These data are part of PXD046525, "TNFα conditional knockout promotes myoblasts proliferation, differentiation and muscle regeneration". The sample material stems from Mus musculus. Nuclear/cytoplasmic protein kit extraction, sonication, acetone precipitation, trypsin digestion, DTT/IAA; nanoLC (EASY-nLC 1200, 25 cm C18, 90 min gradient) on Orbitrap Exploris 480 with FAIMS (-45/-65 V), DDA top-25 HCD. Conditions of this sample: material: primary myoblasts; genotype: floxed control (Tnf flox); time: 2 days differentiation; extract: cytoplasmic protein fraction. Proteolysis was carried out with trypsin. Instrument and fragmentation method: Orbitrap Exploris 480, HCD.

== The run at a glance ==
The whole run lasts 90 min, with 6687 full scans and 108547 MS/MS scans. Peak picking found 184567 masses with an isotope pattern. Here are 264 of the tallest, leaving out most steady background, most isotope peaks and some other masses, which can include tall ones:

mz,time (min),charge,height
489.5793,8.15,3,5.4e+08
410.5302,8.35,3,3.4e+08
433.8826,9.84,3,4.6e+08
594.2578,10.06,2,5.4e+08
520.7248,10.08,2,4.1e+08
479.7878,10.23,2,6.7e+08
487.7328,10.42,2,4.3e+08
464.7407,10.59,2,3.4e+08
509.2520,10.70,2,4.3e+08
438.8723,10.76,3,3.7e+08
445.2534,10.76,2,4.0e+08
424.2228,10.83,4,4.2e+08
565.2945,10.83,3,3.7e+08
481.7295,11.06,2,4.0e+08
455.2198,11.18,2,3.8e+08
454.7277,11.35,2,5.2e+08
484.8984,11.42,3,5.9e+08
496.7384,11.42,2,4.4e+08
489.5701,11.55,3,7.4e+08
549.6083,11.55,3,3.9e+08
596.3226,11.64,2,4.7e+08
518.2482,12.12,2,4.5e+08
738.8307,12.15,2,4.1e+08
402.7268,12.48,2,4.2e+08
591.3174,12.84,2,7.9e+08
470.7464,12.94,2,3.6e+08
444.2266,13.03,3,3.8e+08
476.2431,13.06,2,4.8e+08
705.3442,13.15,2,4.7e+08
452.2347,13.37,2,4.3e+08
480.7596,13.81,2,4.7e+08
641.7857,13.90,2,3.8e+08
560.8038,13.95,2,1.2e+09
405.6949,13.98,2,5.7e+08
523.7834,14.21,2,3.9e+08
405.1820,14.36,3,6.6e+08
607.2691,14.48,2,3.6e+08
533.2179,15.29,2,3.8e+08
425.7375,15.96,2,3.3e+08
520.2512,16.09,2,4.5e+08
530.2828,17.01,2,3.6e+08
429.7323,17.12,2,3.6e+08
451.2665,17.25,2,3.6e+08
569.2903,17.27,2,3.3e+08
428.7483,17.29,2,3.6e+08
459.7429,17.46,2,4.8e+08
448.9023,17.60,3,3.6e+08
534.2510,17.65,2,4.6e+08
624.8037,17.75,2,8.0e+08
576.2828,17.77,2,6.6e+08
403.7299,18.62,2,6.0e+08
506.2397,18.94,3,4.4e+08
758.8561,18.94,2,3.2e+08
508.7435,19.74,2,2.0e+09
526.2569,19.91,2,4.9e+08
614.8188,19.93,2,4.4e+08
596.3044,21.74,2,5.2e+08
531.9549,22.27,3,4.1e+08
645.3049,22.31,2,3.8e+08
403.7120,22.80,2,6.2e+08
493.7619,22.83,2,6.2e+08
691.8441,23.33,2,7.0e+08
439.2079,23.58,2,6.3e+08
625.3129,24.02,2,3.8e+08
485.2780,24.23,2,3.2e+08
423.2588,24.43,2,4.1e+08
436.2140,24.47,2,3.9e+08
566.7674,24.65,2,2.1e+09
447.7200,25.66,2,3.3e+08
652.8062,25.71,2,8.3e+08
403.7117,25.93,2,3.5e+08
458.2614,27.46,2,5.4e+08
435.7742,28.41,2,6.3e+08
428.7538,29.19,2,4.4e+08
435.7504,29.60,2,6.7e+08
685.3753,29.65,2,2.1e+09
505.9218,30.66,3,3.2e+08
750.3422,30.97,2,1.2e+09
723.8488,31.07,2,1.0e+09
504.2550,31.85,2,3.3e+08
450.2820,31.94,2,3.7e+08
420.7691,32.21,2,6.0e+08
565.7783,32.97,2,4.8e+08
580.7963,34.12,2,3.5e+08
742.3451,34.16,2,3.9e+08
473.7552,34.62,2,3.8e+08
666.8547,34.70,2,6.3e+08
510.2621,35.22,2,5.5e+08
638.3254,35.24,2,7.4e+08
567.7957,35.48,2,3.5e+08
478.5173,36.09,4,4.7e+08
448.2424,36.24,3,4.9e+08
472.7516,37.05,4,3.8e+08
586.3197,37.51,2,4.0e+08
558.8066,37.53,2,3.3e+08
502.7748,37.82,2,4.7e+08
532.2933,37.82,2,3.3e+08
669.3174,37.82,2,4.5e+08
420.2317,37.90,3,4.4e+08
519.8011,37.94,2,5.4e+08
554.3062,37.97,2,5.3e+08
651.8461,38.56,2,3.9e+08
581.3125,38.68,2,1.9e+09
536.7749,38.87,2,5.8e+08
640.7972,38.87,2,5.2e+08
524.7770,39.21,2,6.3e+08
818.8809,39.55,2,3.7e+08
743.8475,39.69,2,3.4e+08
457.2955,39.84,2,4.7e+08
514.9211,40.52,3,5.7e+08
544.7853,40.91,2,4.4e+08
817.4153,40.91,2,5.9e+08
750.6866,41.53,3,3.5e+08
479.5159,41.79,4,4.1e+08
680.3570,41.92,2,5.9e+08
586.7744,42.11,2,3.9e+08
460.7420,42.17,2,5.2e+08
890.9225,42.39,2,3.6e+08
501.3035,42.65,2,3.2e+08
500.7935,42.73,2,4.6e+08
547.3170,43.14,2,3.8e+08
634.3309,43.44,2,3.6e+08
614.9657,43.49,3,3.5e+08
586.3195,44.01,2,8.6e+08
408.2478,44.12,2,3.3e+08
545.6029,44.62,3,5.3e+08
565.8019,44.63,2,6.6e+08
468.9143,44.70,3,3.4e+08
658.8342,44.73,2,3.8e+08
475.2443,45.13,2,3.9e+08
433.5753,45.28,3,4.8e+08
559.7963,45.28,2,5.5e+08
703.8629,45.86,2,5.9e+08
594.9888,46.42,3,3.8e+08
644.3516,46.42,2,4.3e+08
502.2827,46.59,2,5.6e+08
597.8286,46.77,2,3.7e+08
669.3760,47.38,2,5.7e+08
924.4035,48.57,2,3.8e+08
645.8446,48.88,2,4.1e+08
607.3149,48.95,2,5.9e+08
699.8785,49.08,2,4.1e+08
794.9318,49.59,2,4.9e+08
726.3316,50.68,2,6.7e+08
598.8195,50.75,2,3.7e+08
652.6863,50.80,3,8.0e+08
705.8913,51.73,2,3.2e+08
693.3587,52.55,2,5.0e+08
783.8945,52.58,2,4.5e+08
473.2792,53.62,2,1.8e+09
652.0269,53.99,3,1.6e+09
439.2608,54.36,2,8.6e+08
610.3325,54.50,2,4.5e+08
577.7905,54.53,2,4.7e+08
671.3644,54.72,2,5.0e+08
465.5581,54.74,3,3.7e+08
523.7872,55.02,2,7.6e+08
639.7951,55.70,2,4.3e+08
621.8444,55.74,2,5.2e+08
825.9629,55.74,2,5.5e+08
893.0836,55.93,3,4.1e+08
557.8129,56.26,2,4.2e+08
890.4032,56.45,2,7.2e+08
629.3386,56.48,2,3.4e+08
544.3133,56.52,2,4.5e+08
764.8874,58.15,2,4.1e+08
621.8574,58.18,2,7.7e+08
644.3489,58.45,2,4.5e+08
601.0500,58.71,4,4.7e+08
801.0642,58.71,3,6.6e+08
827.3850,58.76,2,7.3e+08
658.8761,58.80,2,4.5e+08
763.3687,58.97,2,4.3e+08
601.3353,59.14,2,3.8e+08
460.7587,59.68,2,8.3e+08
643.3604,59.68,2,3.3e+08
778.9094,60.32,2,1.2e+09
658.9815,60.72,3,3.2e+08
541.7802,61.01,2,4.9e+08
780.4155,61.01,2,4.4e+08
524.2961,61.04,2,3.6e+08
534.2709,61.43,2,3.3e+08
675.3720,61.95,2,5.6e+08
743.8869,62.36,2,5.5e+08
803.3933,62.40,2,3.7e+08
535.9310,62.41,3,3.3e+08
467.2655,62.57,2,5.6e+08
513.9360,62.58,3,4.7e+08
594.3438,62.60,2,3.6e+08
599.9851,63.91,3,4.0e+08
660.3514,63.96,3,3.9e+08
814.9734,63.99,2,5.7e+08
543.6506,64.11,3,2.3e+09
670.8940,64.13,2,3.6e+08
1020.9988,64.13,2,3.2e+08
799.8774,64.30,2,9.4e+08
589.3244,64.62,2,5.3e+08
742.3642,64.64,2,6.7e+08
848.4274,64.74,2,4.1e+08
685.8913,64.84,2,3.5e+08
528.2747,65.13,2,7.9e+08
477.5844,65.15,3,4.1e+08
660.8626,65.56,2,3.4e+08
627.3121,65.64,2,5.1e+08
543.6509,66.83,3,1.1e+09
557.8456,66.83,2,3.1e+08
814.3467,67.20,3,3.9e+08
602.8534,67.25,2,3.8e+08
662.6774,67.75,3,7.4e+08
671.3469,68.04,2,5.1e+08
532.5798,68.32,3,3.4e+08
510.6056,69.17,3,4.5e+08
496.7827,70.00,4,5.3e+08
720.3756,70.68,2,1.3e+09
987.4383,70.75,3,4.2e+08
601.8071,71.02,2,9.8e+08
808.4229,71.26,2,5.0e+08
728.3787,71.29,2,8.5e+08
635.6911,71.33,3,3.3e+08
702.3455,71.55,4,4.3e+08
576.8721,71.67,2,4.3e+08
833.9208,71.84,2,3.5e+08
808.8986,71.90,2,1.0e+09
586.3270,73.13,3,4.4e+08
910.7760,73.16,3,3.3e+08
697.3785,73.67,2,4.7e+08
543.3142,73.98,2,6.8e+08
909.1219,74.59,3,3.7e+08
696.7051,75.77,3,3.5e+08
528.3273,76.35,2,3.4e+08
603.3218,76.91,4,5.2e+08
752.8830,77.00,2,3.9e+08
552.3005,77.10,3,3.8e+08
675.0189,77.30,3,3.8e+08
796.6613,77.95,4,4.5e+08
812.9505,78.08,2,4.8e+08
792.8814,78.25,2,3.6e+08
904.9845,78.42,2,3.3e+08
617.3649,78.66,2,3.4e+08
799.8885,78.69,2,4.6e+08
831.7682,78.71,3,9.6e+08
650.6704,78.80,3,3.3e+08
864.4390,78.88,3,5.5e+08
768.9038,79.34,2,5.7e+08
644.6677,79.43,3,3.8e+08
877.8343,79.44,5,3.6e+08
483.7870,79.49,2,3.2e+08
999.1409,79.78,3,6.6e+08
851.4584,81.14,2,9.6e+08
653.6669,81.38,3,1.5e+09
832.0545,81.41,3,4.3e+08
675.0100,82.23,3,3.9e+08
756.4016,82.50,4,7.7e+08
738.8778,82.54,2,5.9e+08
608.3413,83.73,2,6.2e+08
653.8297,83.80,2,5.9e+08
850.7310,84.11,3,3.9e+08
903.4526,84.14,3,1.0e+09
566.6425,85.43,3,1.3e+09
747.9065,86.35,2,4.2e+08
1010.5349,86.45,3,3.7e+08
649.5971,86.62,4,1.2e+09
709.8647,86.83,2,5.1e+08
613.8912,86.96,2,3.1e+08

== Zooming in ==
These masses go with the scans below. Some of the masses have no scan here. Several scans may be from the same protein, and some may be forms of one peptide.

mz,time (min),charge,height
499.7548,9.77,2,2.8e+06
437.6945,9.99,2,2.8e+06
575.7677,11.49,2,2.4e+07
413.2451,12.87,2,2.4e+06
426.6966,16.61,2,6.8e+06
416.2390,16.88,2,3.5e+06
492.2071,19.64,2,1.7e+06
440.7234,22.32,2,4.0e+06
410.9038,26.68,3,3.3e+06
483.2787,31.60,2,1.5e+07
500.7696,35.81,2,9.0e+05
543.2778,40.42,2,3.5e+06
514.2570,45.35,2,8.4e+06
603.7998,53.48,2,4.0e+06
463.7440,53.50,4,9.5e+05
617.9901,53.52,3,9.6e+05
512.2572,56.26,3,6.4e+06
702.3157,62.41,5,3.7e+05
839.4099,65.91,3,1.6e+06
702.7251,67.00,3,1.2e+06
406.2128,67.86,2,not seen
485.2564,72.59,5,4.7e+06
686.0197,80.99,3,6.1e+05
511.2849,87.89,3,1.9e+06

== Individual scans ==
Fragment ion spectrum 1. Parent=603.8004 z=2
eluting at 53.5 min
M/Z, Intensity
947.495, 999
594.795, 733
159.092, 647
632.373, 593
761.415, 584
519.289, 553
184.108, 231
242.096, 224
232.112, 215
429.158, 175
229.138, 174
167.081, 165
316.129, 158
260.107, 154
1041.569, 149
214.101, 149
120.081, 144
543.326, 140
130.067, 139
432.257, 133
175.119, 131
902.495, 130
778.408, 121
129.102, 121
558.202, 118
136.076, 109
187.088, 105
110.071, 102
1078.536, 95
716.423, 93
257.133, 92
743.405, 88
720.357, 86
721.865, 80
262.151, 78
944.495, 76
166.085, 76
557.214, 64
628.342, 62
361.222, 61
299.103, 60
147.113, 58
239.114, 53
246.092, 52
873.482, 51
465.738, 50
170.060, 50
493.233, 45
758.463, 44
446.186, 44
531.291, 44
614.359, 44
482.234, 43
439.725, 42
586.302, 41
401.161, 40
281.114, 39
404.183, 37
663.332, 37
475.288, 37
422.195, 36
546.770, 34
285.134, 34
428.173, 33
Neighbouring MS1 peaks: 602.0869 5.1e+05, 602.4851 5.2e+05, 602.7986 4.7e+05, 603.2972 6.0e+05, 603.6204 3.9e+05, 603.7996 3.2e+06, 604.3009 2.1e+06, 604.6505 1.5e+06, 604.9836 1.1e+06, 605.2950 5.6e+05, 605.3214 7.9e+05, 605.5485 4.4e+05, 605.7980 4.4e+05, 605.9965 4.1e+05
Peaks accounted for:
175.119  y1
262.151  y2
361.222  y3
432.257  y4
519.289  y5
632.373  y6
761.415  y7
947.495  y8
1078.536  y9
260.107  b2
446.186  b3
614.359  y6-18
743.405  y7-18
465.738  y8-17^2+
242.096  b2-18
428.173  b3-18
429.158  b3-17
557.214  b4-18
558.202  b4-17
232.112  a2
594.795  precursor-18^2+
316.129  WE internal
159.092  imm(W)
Interpretation: QMWELSAVSR
Match probability: 99%
Alternative assignments: none found

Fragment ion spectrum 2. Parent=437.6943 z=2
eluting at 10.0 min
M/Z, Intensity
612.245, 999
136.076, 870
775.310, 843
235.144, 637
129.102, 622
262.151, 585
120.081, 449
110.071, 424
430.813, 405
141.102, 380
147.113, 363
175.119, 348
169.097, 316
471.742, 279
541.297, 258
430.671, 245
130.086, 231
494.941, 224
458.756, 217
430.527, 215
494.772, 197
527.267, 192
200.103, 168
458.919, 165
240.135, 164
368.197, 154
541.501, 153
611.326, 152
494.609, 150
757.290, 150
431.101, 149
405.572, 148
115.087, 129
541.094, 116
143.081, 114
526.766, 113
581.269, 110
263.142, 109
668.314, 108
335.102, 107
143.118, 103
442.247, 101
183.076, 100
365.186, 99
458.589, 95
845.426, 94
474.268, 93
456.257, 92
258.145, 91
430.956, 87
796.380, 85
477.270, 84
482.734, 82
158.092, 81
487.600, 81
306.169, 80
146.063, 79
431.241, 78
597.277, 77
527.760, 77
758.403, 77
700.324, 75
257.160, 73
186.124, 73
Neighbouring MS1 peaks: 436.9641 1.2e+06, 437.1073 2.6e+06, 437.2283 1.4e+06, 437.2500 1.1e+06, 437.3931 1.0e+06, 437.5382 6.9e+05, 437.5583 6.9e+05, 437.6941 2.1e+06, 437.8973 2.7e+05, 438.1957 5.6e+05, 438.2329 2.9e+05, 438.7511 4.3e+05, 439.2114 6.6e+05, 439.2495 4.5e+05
Peaks accounted for:
147.113  y1
365.186  y3
612.245  y5
775.310  y6
263.142  b2
129.102  y1-18
130.086  y1-17
235.144  a2
335.102  SC(cam)S internal
136.076  imm(Y)
Interpretation: VYSC(cam)SMK
Match probability: 85%
Alternative assignments: none found

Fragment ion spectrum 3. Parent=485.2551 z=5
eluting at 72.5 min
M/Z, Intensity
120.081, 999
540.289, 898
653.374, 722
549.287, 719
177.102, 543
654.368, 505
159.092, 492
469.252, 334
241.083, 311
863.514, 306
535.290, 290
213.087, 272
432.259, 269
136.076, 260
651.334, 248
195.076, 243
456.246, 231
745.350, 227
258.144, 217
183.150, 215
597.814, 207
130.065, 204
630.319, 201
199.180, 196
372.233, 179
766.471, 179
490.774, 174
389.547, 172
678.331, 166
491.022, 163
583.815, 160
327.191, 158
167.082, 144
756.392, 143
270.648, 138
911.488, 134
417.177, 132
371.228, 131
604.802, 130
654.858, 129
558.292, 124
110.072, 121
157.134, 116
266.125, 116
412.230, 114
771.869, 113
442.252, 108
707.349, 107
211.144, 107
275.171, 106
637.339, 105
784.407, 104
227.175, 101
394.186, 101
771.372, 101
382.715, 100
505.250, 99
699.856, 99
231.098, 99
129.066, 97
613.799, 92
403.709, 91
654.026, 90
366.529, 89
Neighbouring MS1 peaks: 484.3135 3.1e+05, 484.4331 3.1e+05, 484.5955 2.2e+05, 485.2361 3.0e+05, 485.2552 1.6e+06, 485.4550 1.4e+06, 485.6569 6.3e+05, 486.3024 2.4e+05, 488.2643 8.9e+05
Peaks accounted for:
275.171  y2
412.230  y3
469.252  y4
540.289  y5
270.648  y5^2+
653.374  y6
327.191  y6^2+
863.514  y8
432.259  y8^2+
654.026  y16^3+
613.799  b10^2+
258.144  y2-17
241.083  b2-18
604.802  b10-18^2+
678.331  b11-18^2+
771.372  b12-18^2+
771.869  b12-17^2+
231.098  a2
129.066  AG internal
183.150  PI-28 internal
199.180  LL-28 internal
211.144  PI internal
227.175  LL internal
266.125  HQ internal
394.186  AGHQ internal
110.072  imm(H)
120.081  imm(F)
136.076  imm(Y)
159.092  imm(W)
Interpretation: EEGFPIRPHYFWPLLAGHQK
Match probability: 90%
Alternative assignments: none found

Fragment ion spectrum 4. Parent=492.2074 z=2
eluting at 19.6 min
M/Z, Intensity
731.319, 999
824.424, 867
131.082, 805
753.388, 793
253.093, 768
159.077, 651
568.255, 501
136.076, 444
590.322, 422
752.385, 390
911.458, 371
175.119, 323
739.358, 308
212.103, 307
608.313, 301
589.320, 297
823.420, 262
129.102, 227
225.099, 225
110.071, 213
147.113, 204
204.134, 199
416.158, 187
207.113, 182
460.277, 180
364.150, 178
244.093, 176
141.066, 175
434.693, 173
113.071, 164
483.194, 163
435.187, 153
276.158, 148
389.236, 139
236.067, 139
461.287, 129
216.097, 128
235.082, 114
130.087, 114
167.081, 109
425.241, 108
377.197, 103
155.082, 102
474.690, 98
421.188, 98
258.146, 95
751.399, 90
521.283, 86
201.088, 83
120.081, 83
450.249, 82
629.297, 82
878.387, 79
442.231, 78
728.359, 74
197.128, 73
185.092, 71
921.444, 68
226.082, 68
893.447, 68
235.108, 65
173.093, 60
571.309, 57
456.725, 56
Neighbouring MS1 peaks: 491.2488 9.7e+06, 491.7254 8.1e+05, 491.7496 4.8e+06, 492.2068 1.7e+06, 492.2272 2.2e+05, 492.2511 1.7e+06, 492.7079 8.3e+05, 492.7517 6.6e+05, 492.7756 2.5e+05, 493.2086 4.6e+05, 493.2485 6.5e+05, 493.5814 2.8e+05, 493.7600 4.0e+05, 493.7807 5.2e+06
Peaks accounted for:
175.119  y1
421.188  y3
568.255  y4
731.319  y5
434.693  y6^2+
253.093  b2
416.158  b3
235.082  b2-18
225.099  a2
110.071  imm(H)
120.081  imm(F)
136.076  imm(Y)
Interpretation: DHYFMDR
Match probability: 98%
Alternative assignments: none found

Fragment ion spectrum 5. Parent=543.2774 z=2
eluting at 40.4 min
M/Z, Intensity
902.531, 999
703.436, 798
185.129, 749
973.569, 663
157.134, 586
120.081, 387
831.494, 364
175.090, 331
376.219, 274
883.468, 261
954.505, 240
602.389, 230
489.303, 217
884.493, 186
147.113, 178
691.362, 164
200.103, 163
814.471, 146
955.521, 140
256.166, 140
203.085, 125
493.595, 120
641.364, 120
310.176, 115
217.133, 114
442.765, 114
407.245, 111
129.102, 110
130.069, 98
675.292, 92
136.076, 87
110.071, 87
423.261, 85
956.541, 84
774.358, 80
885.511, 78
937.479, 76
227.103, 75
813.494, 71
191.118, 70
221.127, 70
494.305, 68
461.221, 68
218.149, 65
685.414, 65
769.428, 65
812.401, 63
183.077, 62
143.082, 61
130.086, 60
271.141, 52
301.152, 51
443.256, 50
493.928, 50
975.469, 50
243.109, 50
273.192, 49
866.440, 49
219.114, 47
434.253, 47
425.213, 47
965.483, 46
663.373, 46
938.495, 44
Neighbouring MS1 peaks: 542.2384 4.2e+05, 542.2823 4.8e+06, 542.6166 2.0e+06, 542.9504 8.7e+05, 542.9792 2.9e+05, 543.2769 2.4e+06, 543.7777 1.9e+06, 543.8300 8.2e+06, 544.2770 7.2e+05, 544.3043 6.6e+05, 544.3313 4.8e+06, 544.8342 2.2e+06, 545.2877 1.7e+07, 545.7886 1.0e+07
Peaks accounted for:
147.113  y1
310.176  y2
423.261  y3
641.364  y5
769.428  y6
883.468  y7
954.505  y8
203.085  b2
129.102  y1-18
130.086  y1-17
866.440  y7-17
937.479  y8-17
175.090  a2
120.081  imm(F)
136.076  imm(Y)
Interpretation: MANQFALYK
Match probability: 99%
Alternative assignments: none found

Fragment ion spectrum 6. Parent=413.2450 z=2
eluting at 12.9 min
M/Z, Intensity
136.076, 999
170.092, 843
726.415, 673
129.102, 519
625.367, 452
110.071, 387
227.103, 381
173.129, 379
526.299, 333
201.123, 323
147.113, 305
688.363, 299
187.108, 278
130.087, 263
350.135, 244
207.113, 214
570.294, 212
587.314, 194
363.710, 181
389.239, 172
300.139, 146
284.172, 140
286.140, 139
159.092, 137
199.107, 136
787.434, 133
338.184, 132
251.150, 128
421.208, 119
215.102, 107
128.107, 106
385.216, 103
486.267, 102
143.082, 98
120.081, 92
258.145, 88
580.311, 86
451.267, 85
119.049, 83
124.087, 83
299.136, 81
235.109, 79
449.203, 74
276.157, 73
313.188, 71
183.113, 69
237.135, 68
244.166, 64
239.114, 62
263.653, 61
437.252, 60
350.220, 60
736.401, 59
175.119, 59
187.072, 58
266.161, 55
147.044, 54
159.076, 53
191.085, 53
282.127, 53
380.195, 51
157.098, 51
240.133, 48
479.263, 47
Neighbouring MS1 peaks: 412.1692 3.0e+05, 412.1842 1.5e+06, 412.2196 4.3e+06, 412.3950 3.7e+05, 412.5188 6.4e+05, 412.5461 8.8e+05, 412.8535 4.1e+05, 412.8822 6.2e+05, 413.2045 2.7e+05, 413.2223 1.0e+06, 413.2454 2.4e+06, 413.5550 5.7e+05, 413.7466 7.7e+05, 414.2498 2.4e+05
Peaks accounted for:
147.113  y1
276.157  y2
389.239  y3
526.299  y4
263.653  y4^2+
625.367  y5
313.188  y5^2+
726.415  y6
363.710  y6^2+
201.123  b2
437.252  b4
129.102  y1-18
130.087  y1-17
258.145  y2-18
183.113  b2-18
173.129  a2
338.184  TVH internal
350.220  VHL internal
380.195  HLE internal
451.267  TVHL internal
479.263  VHLE internal
110.071  imm(H)
Interpretation: VTVHLEK
Match probability: 99%
Alternative assignments: none found

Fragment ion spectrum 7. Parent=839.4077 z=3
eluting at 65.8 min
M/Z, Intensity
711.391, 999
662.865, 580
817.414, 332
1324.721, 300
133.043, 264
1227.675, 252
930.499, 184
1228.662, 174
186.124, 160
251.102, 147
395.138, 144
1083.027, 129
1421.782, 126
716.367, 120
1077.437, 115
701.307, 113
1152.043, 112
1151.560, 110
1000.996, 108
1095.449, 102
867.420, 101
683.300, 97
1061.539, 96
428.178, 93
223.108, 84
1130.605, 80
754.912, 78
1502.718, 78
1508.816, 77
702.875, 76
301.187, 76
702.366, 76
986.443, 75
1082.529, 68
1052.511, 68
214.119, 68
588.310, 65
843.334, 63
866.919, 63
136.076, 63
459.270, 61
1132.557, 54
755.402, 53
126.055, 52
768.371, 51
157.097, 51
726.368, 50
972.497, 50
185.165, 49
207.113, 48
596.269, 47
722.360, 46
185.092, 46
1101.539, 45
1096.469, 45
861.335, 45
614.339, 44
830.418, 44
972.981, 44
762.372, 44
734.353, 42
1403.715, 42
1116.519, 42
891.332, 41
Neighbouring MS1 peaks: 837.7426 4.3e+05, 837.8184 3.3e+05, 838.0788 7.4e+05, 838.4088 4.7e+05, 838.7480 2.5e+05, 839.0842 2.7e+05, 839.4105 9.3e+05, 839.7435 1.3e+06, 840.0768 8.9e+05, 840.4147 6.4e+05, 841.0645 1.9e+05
Peaks accounted for:
459.270  y4
588.310  y5
716.367  y6
817.414  y7
930.499  y8
1130.605  y10
1227.675  y11
614.339  y11^2+
1324.721  y12
662.865  y12^2+
1421.782  y13
711.391  y13^2+
1508.816  y14
754.912  y14^2+
1061.539  y21^2+
395.138  b3
1095.449  b11
702.875  y13-17^2+
1132.557  y22-18^2+
891.332  b9-18
1077.437  b11-18
207.113  a2
157.097  SP-28 internal
185.092  SP internal
428.178  PGGTD internal
133.043  imm(C(cam))
Interpretation: SFC(cam)PGGTDSVSPPPSIITQENLGR
Match probability: 90%
Alternative assignments: none found

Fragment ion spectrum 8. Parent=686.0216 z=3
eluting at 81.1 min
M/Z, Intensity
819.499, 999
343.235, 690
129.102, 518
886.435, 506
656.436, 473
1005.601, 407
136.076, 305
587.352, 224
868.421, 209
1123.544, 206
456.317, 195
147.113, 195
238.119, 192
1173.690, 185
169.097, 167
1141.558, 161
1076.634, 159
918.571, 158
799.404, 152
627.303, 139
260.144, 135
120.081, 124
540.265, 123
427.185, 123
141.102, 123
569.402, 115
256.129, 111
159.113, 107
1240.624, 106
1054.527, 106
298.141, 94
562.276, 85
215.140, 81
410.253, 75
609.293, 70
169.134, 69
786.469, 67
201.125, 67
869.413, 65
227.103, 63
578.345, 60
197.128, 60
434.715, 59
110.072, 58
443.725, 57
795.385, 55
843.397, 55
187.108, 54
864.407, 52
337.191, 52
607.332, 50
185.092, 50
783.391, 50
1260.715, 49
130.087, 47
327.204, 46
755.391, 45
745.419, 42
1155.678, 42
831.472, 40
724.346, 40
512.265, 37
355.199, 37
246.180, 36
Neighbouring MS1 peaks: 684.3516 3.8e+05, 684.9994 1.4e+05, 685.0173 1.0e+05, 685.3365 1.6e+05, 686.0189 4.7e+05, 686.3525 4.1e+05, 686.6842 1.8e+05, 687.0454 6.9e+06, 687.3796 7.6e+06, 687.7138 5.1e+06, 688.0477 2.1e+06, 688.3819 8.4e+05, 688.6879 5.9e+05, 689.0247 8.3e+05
Peaks accounted for:
147.113  y1
786.469  y7
607.332  y11^2+
298.141  b5^2+
843.397  b7
129.102  y1-18
130.087  y1-17
120.081  imm(F)
Interpretation: KFMMGTFPGC(cam)LADQIVLK
Match probability: 60%
Alternative assignments: none found

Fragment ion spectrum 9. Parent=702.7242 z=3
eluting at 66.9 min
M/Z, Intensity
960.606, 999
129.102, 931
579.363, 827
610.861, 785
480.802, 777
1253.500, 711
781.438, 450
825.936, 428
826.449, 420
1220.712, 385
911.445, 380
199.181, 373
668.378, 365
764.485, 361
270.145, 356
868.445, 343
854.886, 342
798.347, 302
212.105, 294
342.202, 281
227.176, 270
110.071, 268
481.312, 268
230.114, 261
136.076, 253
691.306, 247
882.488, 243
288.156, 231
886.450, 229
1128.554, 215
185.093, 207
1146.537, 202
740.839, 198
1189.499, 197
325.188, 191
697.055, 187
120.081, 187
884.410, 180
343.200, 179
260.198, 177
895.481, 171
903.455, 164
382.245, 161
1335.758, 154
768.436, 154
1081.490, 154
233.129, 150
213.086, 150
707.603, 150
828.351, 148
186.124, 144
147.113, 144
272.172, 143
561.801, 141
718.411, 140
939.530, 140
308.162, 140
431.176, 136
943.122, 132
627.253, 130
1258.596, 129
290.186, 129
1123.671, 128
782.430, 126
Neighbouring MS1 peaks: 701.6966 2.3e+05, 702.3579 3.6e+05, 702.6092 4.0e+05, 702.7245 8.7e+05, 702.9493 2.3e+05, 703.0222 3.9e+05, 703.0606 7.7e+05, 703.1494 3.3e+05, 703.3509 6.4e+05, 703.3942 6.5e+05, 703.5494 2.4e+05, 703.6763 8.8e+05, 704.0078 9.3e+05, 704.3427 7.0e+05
Peaks accounted for:
272.172  y2
579.363  y5
290.186  y5^2+
764.485  y7
960.606  y9
480.802  y9^2+
1123.671  y10
1220.712  y11
610.861  y11^2+
1335.758  y12
668.378  y12^2+
768.436  y14^2+
825.936  y15^2+
882.488  y16^2+
230.114  b2
343.200  b3
886.450  b8
212.105  b2-18
213.086  b2-17
325.188  b3-18
868.445  b8-18
1128.554  b10-18
697.055  precursor-17^3+
186.124  GK internal
199.181  II-28 internal
227.176  II internal
342.202  IID internal
382.245  PVGK internal
431.176  DTVD internal
136.076  imm(Y)
Interpretation: QTIIDTVDPYPVGKPPLPR
Match probability: 99%
Alternative assignments: none found

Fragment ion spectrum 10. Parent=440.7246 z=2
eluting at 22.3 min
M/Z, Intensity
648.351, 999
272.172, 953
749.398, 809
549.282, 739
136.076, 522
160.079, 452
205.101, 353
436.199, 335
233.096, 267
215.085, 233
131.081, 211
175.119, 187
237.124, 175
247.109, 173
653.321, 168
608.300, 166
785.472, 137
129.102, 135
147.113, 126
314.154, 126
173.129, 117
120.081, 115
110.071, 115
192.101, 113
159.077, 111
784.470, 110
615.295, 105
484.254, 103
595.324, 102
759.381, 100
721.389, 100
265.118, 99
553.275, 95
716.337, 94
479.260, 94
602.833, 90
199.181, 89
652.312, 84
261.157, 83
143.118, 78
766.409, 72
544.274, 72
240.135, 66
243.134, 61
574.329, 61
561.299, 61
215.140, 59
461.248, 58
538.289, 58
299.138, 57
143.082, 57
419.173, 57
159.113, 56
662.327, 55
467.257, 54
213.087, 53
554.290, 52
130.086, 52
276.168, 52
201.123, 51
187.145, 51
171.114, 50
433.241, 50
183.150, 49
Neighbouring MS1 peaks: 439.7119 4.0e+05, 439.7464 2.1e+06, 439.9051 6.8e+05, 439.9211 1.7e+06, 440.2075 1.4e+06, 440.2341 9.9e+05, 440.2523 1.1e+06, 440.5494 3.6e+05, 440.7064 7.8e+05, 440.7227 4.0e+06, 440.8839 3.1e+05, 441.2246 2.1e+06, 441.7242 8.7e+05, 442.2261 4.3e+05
Peaks accounted for:
175.119  y1
276.168  y2
436.199  y3
549.282  y4
648.351  y5
749.398  y6
233.096  b2
419.173  y3-17
215.085  b2-18
314.154  b3-18
205.101  a2
Interpretation: MTVLC(cam)TR
Match probability: 99%
Alternative assignments: none found

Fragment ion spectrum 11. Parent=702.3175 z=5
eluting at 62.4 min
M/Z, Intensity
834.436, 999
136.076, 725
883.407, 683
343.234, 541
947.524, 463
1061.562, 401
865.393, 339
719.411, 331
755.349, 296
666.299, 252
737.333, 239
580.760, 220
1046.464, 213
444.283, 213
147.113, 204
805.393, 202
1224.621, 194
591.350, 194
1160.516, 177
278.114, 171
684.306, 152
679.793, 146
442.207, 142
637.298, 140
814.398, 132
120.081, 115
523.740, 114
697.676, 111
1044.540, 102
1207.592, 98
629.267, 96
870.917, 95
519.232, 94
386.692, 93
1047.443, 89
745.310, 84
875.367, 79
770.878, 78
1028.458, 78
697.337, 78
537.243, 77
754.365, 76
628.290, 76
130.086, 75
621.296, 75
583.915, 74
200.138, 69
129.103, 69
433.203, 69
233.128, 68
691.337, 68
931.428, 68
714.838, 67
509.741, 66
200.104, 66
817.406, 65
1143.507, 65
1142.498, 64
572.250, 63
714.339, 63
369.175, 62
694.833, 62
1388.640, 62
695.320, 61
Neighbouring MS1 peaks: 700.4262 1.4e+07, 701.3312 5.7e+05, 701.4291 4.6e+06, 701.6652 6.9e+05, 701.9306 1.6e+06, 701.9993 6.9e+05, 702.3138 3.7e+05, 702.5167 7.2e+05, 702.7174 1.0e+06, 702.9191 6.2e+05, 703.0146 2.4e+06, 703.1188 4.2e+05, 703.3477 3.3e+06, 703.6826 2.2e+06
Peaks accounted for:
629.267  y11^2+
679.793  y12^2+
745.310  y13^2+
875.367  y15^2+
583.915  y15^3+
621.296  b10^2+
714.339  b11^2+
770.878  b12^2+
814.398  b13^2+
805.393  b13-18^2+
870.917  b14-18^2+
136.076  imm(Y)
714.838  b11^2+ M+1
Interpretation: RLEVEAENHYWLSMPYMTAEQEC(cam)GHAAER
Match probability: 90%
Alternative assignments: none found
Probable second peptide in the scan: EGAAHAFAQYNLDQFTPVK [z=3] - y1 147.113, y3 343.234, y4 444.283, b6 537.243, y5 591.350, b7 684.306, y6 719.411, b8 755.349, y7 834.436, b9 883.407, y8 947.524, b10 1046.464, y9 1061.562, b11 1160.516, y10 1224.621

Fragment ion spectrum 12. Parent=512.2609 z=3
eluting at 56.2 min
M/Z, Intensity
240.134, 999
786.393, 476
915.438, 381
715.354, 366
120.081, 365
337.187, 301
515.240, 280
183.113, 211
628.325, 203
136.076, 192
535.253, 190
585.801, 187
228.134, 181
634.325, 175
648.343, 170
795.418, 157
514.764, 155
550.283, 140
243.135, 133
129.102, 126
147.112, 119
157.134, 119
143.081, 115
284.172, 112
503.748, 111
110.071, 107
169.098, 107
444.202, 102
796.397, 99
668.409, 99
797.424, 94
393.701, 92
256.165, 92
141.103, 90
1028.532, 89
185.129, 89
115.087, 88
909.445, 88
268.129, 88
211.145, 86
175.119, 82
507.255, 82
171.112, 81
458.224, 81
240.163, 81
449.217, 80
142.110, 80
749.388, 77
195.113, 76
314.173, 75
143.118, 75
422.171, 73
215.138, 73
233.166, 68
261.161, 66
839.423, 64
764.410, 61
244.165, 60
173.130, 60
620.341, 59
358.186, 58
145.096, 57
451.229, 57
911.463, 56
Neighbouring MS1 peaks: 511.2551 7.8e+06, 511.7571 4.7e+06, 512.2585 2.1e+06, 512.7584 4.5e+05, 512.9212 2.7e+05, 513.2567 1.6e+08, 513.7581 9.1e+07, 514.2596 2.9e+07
Peaks accounted for:
147.112  y1
284.172  y2
444.202  y3
515.240  y4
628.325  y5
715.354  y6
358.186  y6^2+
786.393  y7
393.701  y7^2+
915.438  y8
458.224  y8^2+
1028.532  y9
514.764  y9^2+
550.283  y10^2+
585.801  y11^2+
634.325  y12^2+
268.129  b3
507.255  b6
620.341  b7
749.388  b8
129.102  y1-18
449.217  y8-18^2+
240.134  a3
115.087  AA-28 internal
141.103  PA-28 internal
143.081  AA internal
157.134  AL-28 internal
169.098  PA internal
185.129  AL internal
211.145  LP internal
215.138  LE-28 internal
243.135  LE internal
256.165  AAL internal
314.173  ALE internal
110.071  imm(H)
Interpretation: GD(-h2o)LPAALEASIAC(cam)HK
Match probability: 85%
Alternative assignments: none found

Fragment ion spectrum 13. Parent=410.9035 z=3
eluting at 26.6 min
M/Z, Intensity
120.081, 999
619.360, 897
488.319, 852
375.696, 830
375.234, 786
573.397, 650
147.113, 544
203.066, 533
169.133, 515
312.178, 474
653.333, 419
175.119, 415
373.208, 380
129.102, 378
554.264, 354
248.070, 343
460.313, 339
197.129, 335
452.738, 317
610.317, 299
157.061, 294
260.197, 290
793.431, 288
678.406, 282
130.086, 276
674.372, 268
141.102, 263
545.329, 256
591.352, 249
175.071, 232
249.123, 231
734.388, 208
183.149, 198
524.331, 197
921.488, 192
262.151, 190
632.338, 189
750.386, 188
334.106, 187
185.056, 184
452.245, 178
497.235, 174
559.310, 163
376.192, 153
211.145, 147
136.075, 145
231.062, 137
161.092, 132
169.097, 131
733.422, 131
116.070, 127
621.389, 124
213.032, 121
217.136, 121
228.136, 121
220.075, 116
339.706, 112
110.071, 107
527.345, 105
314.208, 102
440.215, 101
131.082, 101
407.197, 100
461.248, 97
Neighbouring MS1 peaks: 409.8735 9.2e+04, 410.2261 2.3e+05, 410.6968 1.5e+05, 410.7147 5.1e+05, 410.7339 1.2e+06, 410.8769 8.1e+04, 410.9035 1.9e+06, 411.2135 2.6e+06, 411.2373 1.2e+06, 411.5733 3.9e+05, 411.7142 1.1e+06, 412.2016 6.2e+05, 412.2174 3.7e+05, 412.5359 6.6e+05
Peaks accounted for:
175.119  y1
312.178  y2
524.331  y4
621.389  y5
678.406  y6
339.706  y6^2+
793.431  y7
921.488  y8
461.248  y8^2+
559.310  y10^2+
373.208  y10^3+
211.145  b2
610.317  b6
452.738  y8-17^2+
183.149  a2
110.071  imm(H)
Interpretation: LPVQN(deam)GPIVHR
Match probability: 99%
Alternative assignments: none found

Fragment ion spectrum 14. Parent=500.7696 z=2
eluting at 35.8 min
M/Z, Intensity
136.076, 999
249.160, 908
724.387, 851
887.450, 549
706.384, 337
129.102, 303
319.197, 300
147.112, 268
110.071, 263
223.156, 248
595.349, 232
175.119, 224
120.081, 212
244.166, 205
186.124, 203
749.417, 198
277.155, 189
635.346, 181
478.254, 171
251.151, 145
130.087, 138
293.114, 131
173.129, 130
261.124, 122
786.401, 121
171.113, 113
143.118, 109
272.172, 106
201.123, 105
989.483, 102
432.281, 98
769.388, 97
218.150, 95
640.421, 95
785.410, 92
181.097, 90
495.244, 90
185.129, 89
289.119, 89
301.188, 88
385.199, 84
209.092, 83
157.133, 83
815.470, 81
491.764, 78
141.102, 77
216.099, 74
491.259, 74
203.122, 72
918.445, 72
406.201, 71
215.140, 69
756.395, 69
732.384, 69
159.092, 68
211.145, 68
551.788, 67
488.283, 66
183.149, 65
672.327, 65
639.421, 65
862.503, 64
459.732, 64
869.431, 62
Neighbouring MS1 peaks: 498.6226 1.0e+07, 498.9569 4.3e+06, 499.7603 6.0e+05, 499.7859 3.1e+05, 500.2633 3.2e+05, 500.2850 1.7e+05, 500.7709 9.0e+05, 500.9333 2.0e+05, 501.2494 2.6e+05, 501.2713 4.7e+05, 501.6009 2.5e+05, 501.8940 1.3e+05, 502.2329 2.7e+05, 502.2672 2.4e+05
Peaks accounted for:
147.112  y1
218.150  y2
319.197  y3
432.281  y4
595.349  y5
724.387  y6
887.450  y7
277.155  b2
406.201  b3
129.102  y1-18
130.087  y1-17
201.123  y2-17
301.188  y3-18
706.384  y6-18
869.431  y7-18
249.160  a2
491.764  precursor-18^2+
215.140  LT internal
293.114  YE internal
136.076  imm(Y)
Interpretation: LYEYLTAK
Match probability: 99%
Alternative assignments: none found

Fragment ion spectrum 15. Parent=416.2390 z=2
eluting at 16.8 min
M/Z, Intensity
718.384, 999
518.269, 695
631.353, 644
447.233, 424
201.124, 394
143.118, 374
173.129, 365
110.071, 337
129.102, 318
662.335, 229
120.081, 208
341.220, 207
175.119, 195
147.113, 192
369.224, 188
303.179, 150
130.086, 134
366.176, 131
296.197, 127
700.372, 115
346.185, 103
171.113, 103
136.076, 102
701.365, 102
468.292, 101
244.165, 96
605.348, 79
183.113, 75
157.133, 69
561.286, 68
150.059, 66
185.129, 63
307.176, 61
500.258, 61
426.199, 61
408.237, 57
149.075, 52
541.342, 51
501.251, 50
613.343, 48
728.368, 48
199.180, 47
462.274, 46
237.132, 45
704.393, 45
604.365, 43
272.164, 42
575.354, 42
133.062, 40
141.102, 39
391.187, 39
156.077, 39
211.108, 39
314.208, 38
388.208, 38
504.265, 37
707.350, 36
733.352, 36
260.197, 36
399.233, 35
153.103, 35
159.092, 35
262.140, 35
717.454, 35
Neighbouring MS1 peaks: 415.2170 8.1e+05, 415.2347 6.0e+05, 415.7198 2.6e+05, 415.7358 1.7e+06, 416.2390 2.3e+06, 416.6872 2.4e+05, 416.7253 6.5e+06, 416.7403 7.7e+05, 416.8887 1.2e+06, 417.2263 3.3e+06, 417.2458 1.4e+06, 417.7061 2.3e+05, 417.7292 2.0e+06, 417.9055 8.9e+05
Peaks accounted for:
175.119  y1
346.185  y3
447.233  y4
518.269  y5
631.353  y6
718.384  y7
201.124  b2
314.208  b3
500.258  y5-18
613.343  y6-18
307.176  y6-18^2+
700.372  y7-18
701.365  y7-17
183.113  b2-18
296.197  b3-18
173.129  a2
157.133  LA-28 internal
185.129  LA internal
272.164  SLA internal
Interpretation: ISLATGNR
Match probability: 99%
Alternative assignments: none found

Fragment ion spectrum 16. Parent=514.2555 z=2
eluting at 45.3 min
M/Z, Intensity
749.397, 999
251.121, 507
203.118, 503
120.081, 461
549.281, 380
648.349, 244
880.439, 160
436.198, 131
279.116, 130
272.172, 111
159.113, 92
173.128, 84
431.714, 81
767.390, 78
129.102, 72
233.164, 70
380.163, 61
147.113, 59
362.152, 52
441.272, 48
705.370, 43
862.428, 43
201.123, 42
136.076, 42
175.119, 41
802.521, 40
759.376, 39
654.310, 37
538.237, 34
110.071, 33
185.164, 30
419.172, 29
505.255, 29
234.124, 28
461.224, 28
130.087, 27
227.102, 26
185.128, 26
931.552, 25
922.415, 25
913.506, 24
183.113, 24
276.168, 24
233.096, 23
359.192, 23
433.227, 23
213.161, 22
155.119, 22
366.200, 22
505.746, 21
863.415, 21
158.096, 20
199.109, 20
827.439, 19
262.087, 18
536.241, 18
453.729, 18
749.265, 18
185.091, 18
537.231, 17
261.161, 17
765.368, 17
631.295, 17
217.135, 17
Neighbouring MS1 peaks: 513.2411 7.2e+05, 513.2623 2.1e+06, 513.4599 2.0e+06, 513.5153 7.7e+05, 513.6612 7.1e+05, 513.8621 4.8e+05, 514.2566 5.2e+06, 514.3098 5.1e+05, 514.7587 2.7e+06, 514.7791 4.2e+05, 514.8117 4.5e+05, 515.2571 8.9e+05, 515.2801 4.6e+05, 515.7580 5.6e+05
Compared with scan 10, the neutral mass is about 147.06 Da heavier. The peaks in common include scan 10's y1, y2, y3, y4, y5 and y6. Shifted by that mass: that scan's b2 to 380.163 (b3 here).
Peaks accounted for:
175.119  y1
276.168  y2
436.198  y3
549.281  y4
648.349  y5
749.397  y6
880.439  y7
279.116  b2
380.163  b3
419.172  y3-17
366.200  y6-18^2+
862.428  y7-18
863.415  y7-17
431.714  y7-18^2+
362.152  b3-18
461.224  b4-18
251.121  a2
505.255  precursor-18^2+
505.746  precursor-17^2+
173.128  TV-28 internal
183.113  TV-18 internal
185.164  VL-28 internal
201.123  TV internal
213.161  VL internal
233.096  MT internal
262.087  C(cam)T internal
120.081  imm(F)
Interpretation: FMTVLC(cam)TR
Match probability: 99%
Alternative assignments: none found

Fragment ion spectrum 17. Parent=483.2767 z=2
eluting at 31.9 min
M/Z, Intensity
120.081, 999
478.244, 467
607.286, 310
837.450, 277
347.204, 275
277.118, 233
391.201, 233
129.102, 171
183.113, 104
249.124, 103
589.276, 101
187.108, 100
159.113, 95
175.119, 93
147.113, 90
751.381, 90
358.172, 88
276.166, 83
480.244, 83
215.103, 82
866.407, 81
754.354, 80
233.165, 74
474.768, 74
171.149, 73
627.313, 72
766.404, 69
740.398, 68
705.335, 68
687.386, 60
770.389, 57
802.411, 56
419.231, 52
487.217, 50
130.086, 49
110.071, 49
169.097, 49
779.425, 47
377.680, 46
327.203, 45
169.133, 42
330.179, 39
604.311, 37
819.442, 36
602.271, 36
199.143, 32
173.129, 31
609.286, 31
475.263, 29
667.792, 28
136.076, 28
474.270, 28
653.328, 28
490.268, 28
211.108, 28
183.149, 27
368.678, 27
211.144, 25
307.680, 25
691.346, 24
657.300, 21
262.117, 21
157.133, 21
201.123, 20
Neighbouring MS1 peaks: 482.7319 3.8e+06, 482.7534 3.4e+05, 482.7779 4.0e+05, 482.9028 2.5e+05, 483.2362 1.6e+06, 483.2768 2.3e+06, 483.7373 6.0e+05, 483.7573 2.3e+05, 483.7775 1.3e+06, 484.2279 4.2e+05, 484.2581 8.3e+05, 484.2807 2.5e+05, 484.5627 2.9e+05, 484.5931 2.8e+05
Peaks accounted for:
147.113  y1
480.244  y4
627.313  y5
740.398  y6
837.450  y7
419.231  y7^2+
819.442  b7
129.102  y1-18
130.086  y1-17
687.386  b6-17
802.411  b7-17
474.270  precursor-18^2+
474.768  precursor-17^2+
691.346  PLFFAD internal
120.081  imm(F)
Interpretation: KPLFFADK
Match probability: 99%
Alternative assignments: none found

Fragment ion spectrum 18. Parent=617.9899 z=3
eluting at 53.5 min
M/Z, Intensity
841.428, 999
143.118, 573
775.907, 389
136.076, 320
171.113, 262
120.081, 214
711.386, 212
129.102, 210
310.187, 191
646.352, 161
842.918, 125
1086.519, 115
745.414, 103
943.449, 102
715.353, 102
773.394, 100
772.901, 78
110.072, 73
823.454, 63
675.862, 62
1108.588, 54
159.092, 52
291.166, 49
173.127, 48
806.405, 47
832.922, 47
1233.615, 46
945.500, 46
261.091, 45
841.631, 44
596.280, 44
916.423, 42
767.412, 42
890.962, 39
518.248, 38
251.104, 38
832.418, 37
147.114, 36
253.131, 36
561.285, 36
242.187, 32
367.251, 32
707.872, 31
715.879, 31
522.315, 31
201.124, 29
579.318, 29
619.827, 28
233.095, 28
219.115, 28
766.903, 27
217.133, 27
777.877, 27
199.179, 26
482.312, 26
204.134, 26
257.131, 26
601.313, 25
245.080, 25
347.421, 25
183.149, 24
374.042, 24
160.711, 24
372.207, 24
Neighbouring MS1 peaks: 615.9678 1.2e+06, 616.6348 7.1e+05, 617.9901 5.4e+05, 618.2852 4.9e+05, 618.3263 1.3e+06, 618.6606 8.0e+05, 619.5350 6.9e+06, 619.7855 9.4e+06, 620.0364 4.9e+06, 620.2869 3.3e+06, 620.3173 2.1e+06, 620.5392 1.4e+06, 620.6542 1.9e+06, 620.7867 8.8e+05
Peaks accounted for:
253.131  y2
522.315  y4
310.187  y5^2+
823.454  y7
675.862  y11^2+
711.386  y12^2+
775.907  y13^2+
841.428  y14^2+
561.285  y14^3+
890.962  y15^2+
171.113  b2
1086.519  b10
766.903  y13-18^2+
832.418  y14-18^2+
832.922  y14-17^2+
143.118  a2
233.095  ME-28 internal
261.091  ME internal
110.072  imm(H)
120.081  imm(F)
767.412  y13-18^2+ M+1
Interpretation: AVMEALREEGFPIRPH
Match probability: 99%
Alternative assignments: none found

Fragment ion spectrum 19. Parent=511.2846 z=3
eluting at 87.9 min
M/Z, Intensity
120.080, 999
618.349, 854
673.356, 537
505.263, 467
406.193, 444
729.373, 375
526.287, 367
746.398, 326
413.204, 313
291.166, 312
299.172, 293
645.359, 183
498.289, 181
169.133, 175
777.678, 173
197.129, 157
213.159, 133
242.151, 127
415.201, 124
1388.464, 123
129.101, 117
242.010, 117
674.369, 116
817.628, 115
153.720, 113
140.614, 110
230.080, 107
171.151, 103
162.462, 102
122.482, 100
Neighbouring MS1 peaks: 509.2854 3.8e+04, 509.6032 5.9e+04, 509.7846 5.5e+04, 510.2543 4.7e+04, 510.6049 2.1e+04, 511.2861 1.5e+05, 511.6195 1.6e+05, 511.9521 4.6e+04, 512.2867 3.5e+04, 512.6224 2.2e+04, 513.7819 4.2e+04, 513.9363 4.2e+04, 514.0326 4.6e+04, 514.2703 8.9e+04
Peaks accounted for:
291.166  y3
406.193  y4
505.263  y5
618.349  y6
746.398  y7
197.129  b2
413.204  b4
526.287  b5
673.356  b6
129.101  y1-18
729.373  y7-17
169.133  a2
498.289  a5
645.359  a6
213.159  LV internal
242.151  LQ internal
120.080  imm(F)
Interpretation: PVTDLFLQLVDSGK
Match probability: 99%
Alternative assignments: none found

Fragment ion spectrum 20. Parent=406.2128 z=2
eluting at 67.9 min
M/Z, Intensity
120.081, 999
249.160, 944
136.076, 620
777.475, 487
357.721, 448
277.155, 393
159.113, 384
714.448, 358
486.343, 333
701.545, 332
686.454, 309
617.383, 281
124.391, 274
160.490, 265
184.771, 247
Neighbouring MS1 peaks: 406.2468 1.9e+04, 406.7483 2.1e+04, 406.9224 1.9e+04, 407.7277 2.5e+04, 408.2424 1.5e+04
Peaks accounted for:
277.155  b2
249.160  a2
136.076  imm(Y)
Interpretation: YIETSAK
Match probability: 30%
Alternative assignments: YLETSAK, 30%

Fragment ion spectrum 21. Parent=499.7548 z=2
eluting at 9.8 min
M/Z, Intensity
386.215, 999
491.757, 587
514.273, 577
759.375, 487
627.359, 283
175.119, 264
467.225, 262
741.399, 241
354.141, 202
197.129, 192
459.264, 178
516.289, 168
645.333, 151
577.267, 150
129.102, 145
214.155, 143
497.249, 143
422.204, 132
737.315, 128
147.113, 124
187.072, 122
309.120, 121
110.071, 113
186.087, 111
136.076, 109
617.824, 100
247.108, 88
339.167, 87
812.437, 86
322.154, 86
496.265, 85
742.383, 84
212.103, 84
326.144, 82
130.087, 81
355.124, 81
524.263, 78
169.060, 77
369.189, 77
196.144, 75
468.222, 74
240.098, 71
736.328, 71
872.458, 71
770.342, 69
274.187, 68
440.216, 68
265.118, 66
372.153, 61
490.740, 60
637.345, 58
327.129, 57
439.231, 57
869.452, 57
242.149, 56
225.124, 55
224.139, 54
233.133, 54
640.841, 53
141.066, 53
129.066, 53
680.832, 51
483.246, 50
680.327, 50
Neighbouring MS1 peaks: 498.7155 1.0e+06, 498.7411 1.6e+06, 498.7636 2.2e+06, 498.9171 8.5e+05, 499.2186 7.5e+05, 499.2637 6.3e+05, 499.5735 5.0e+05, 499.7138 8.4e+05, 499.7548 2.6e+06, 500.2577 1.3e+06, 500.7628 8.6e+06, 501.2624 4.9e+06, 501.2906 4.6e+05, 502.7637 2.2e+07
Peaks accounted for:
175.119  y1
386.215  y3
514.273  y4
627.359  y5
741.399  y6
812.437  y7
869.452  y8
187.072  b2
372.153  b4
369.189  y3-17
496.265  y4-18
497.249  y4-17
169.060  b2-18
240.098  b3-18
354.141  b4-18
355.124  b4-17
467.225  b5-18
129.066  GA internal
186.087  AN internal
212.103  PN internal
214.155  IQ-28 internal
242.149  IQ internal
Interpretation: EGANIQPNR
Match probability: 99%
Alternative assignments: none found

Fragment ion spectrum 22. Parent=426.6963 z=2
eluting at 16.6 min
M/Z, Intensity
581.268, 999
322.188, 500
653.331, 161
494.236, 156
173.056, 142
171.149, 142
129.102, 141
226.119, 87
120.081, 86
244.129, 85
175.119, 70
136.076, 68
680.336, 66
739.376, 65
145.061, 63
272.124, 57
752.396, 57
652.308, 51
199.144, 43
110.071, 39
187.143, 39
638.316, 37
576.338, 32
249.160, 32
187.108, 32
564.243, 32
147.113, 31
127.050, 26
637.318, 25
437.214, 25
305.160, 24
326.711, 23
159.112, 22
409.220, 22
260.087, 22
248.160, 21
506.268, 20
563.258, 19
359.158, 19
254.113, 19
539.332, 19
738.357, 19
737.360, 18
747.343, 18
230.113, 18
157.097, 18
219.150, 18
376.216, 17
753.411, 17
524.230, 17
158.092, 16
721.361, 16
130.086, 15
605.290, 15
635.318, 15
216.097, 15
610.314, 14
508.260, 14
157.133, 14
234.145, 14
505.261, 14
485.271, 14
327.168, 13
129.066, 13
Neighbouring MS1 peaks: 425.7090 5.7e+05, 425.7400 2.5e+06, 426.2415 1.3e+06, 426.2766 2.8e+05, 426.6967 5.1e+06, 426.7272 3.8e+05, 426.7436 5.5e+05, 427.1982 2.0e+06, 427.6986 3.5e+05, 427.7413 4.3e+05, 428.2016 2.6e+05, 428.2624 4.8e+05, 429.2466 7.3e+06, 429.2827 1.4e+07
Peaks accounted for:
175.119  y1
322.188  y2
437.214  y3
494.236  y4
581.268  y5
680.336  y6
737.360  y7
173.056  b2
272.124  b3
359.158  b4
158.092  y1-17
305.160  y2-17
563.258  y5-18
564.243  y5-17
254.113  b3-18
145.061  a2
244.129  a3
129.102  GV-28 internal
157.097  GV internal
159.112  VS-28 internal
187.108  VS internal
260.087  SGD internal
120.081  imm(F)
Interpretation: DGVSGDFR
Match probability: 99%
Alternative assignments: none found

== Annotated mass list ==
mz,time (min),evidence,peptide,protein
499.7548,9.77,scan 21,EGANIQPNR,Lrpprc
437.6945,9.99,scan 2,VYSC(cam)SMK,Lrpprc
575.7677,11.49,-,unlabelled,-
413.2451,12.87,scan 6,VTVHLEK,Lrpprc (or a close relative)
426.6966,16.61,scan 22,DGVSGDFR,Nqo2
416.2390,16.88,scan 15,ISLATGNR,Anxa6
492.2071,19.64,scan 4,DHYFMDR,Lrpprc
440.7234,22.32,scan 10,MTVLC(cam)TR,Anxa6
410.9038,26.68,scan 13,LPVQN(deam)GPIVHR,Synj2bp
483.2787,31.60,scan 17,KPLFFADK,Anxa6
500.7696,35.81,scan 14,LYEYLTAK,Lrpprc
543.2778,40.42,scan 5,MANQFALYK,Lrpprc
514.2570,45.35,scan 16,FMTVLC(cam)TR,Anxa6
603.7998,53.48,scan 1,QMWELSAVSR,Anxa6
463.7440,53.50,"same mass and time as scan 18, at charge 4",AVMEALREEGFPIRPH,Lrpprc
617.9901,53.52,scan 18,AVMEALREEGFPIRPH,Lrpprc
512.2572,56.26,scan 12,GD(-h2o)LPAALEASIAC(cam)HK,Lrpprc
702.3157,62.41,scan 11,RLEVEAENHYWLSMPYMTAEQEC(cam)GHAAER,Mrpl57
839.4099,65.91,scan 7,SFC(cam)PGGTDSVSPPPSIITQENLGR,Ube2o
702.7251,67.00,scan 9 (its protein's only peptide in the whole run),QTIIDTVDPYPVGKPPLPR,Rapgef2 (rests on one peptide)
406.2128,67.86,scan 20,YIETSAK (only a guess),"Hras (or a close relative), if the peptide is right"
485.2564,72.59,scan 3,EEGFPIRPHYFWPLLAGHQK,Lrpprc
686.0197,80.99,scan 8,KFMMGTFPGC(cam)LADQIVLK (uncertain),"Mrps24, if the peptide is right"
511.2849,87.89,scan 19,PVTDLFLQLVDSGK,Lrpprc

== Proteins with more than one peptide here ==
- Scans 1, 10, 15, 16 and 17: 5 peptides of Annexin A6 (Anxa6, P14824). These scans cover residues 341-350, 502-509, 547-554 and 600-607 of its 673 residues.
- Scans 2, 3, 4, 5, 6, 12, 14, 18, 19 and 21: 10 peptides of Leucine-rich PPR motif-containing protein, mitochondrial (Lrpprc, Q6PB66). These scans cover residues 188-196, 296-302, 424-450, 828-849, 1242-1264, 1318-1324 and 1338-1345 of its 1392 residues. 1 of the peptides could also come from a close relative.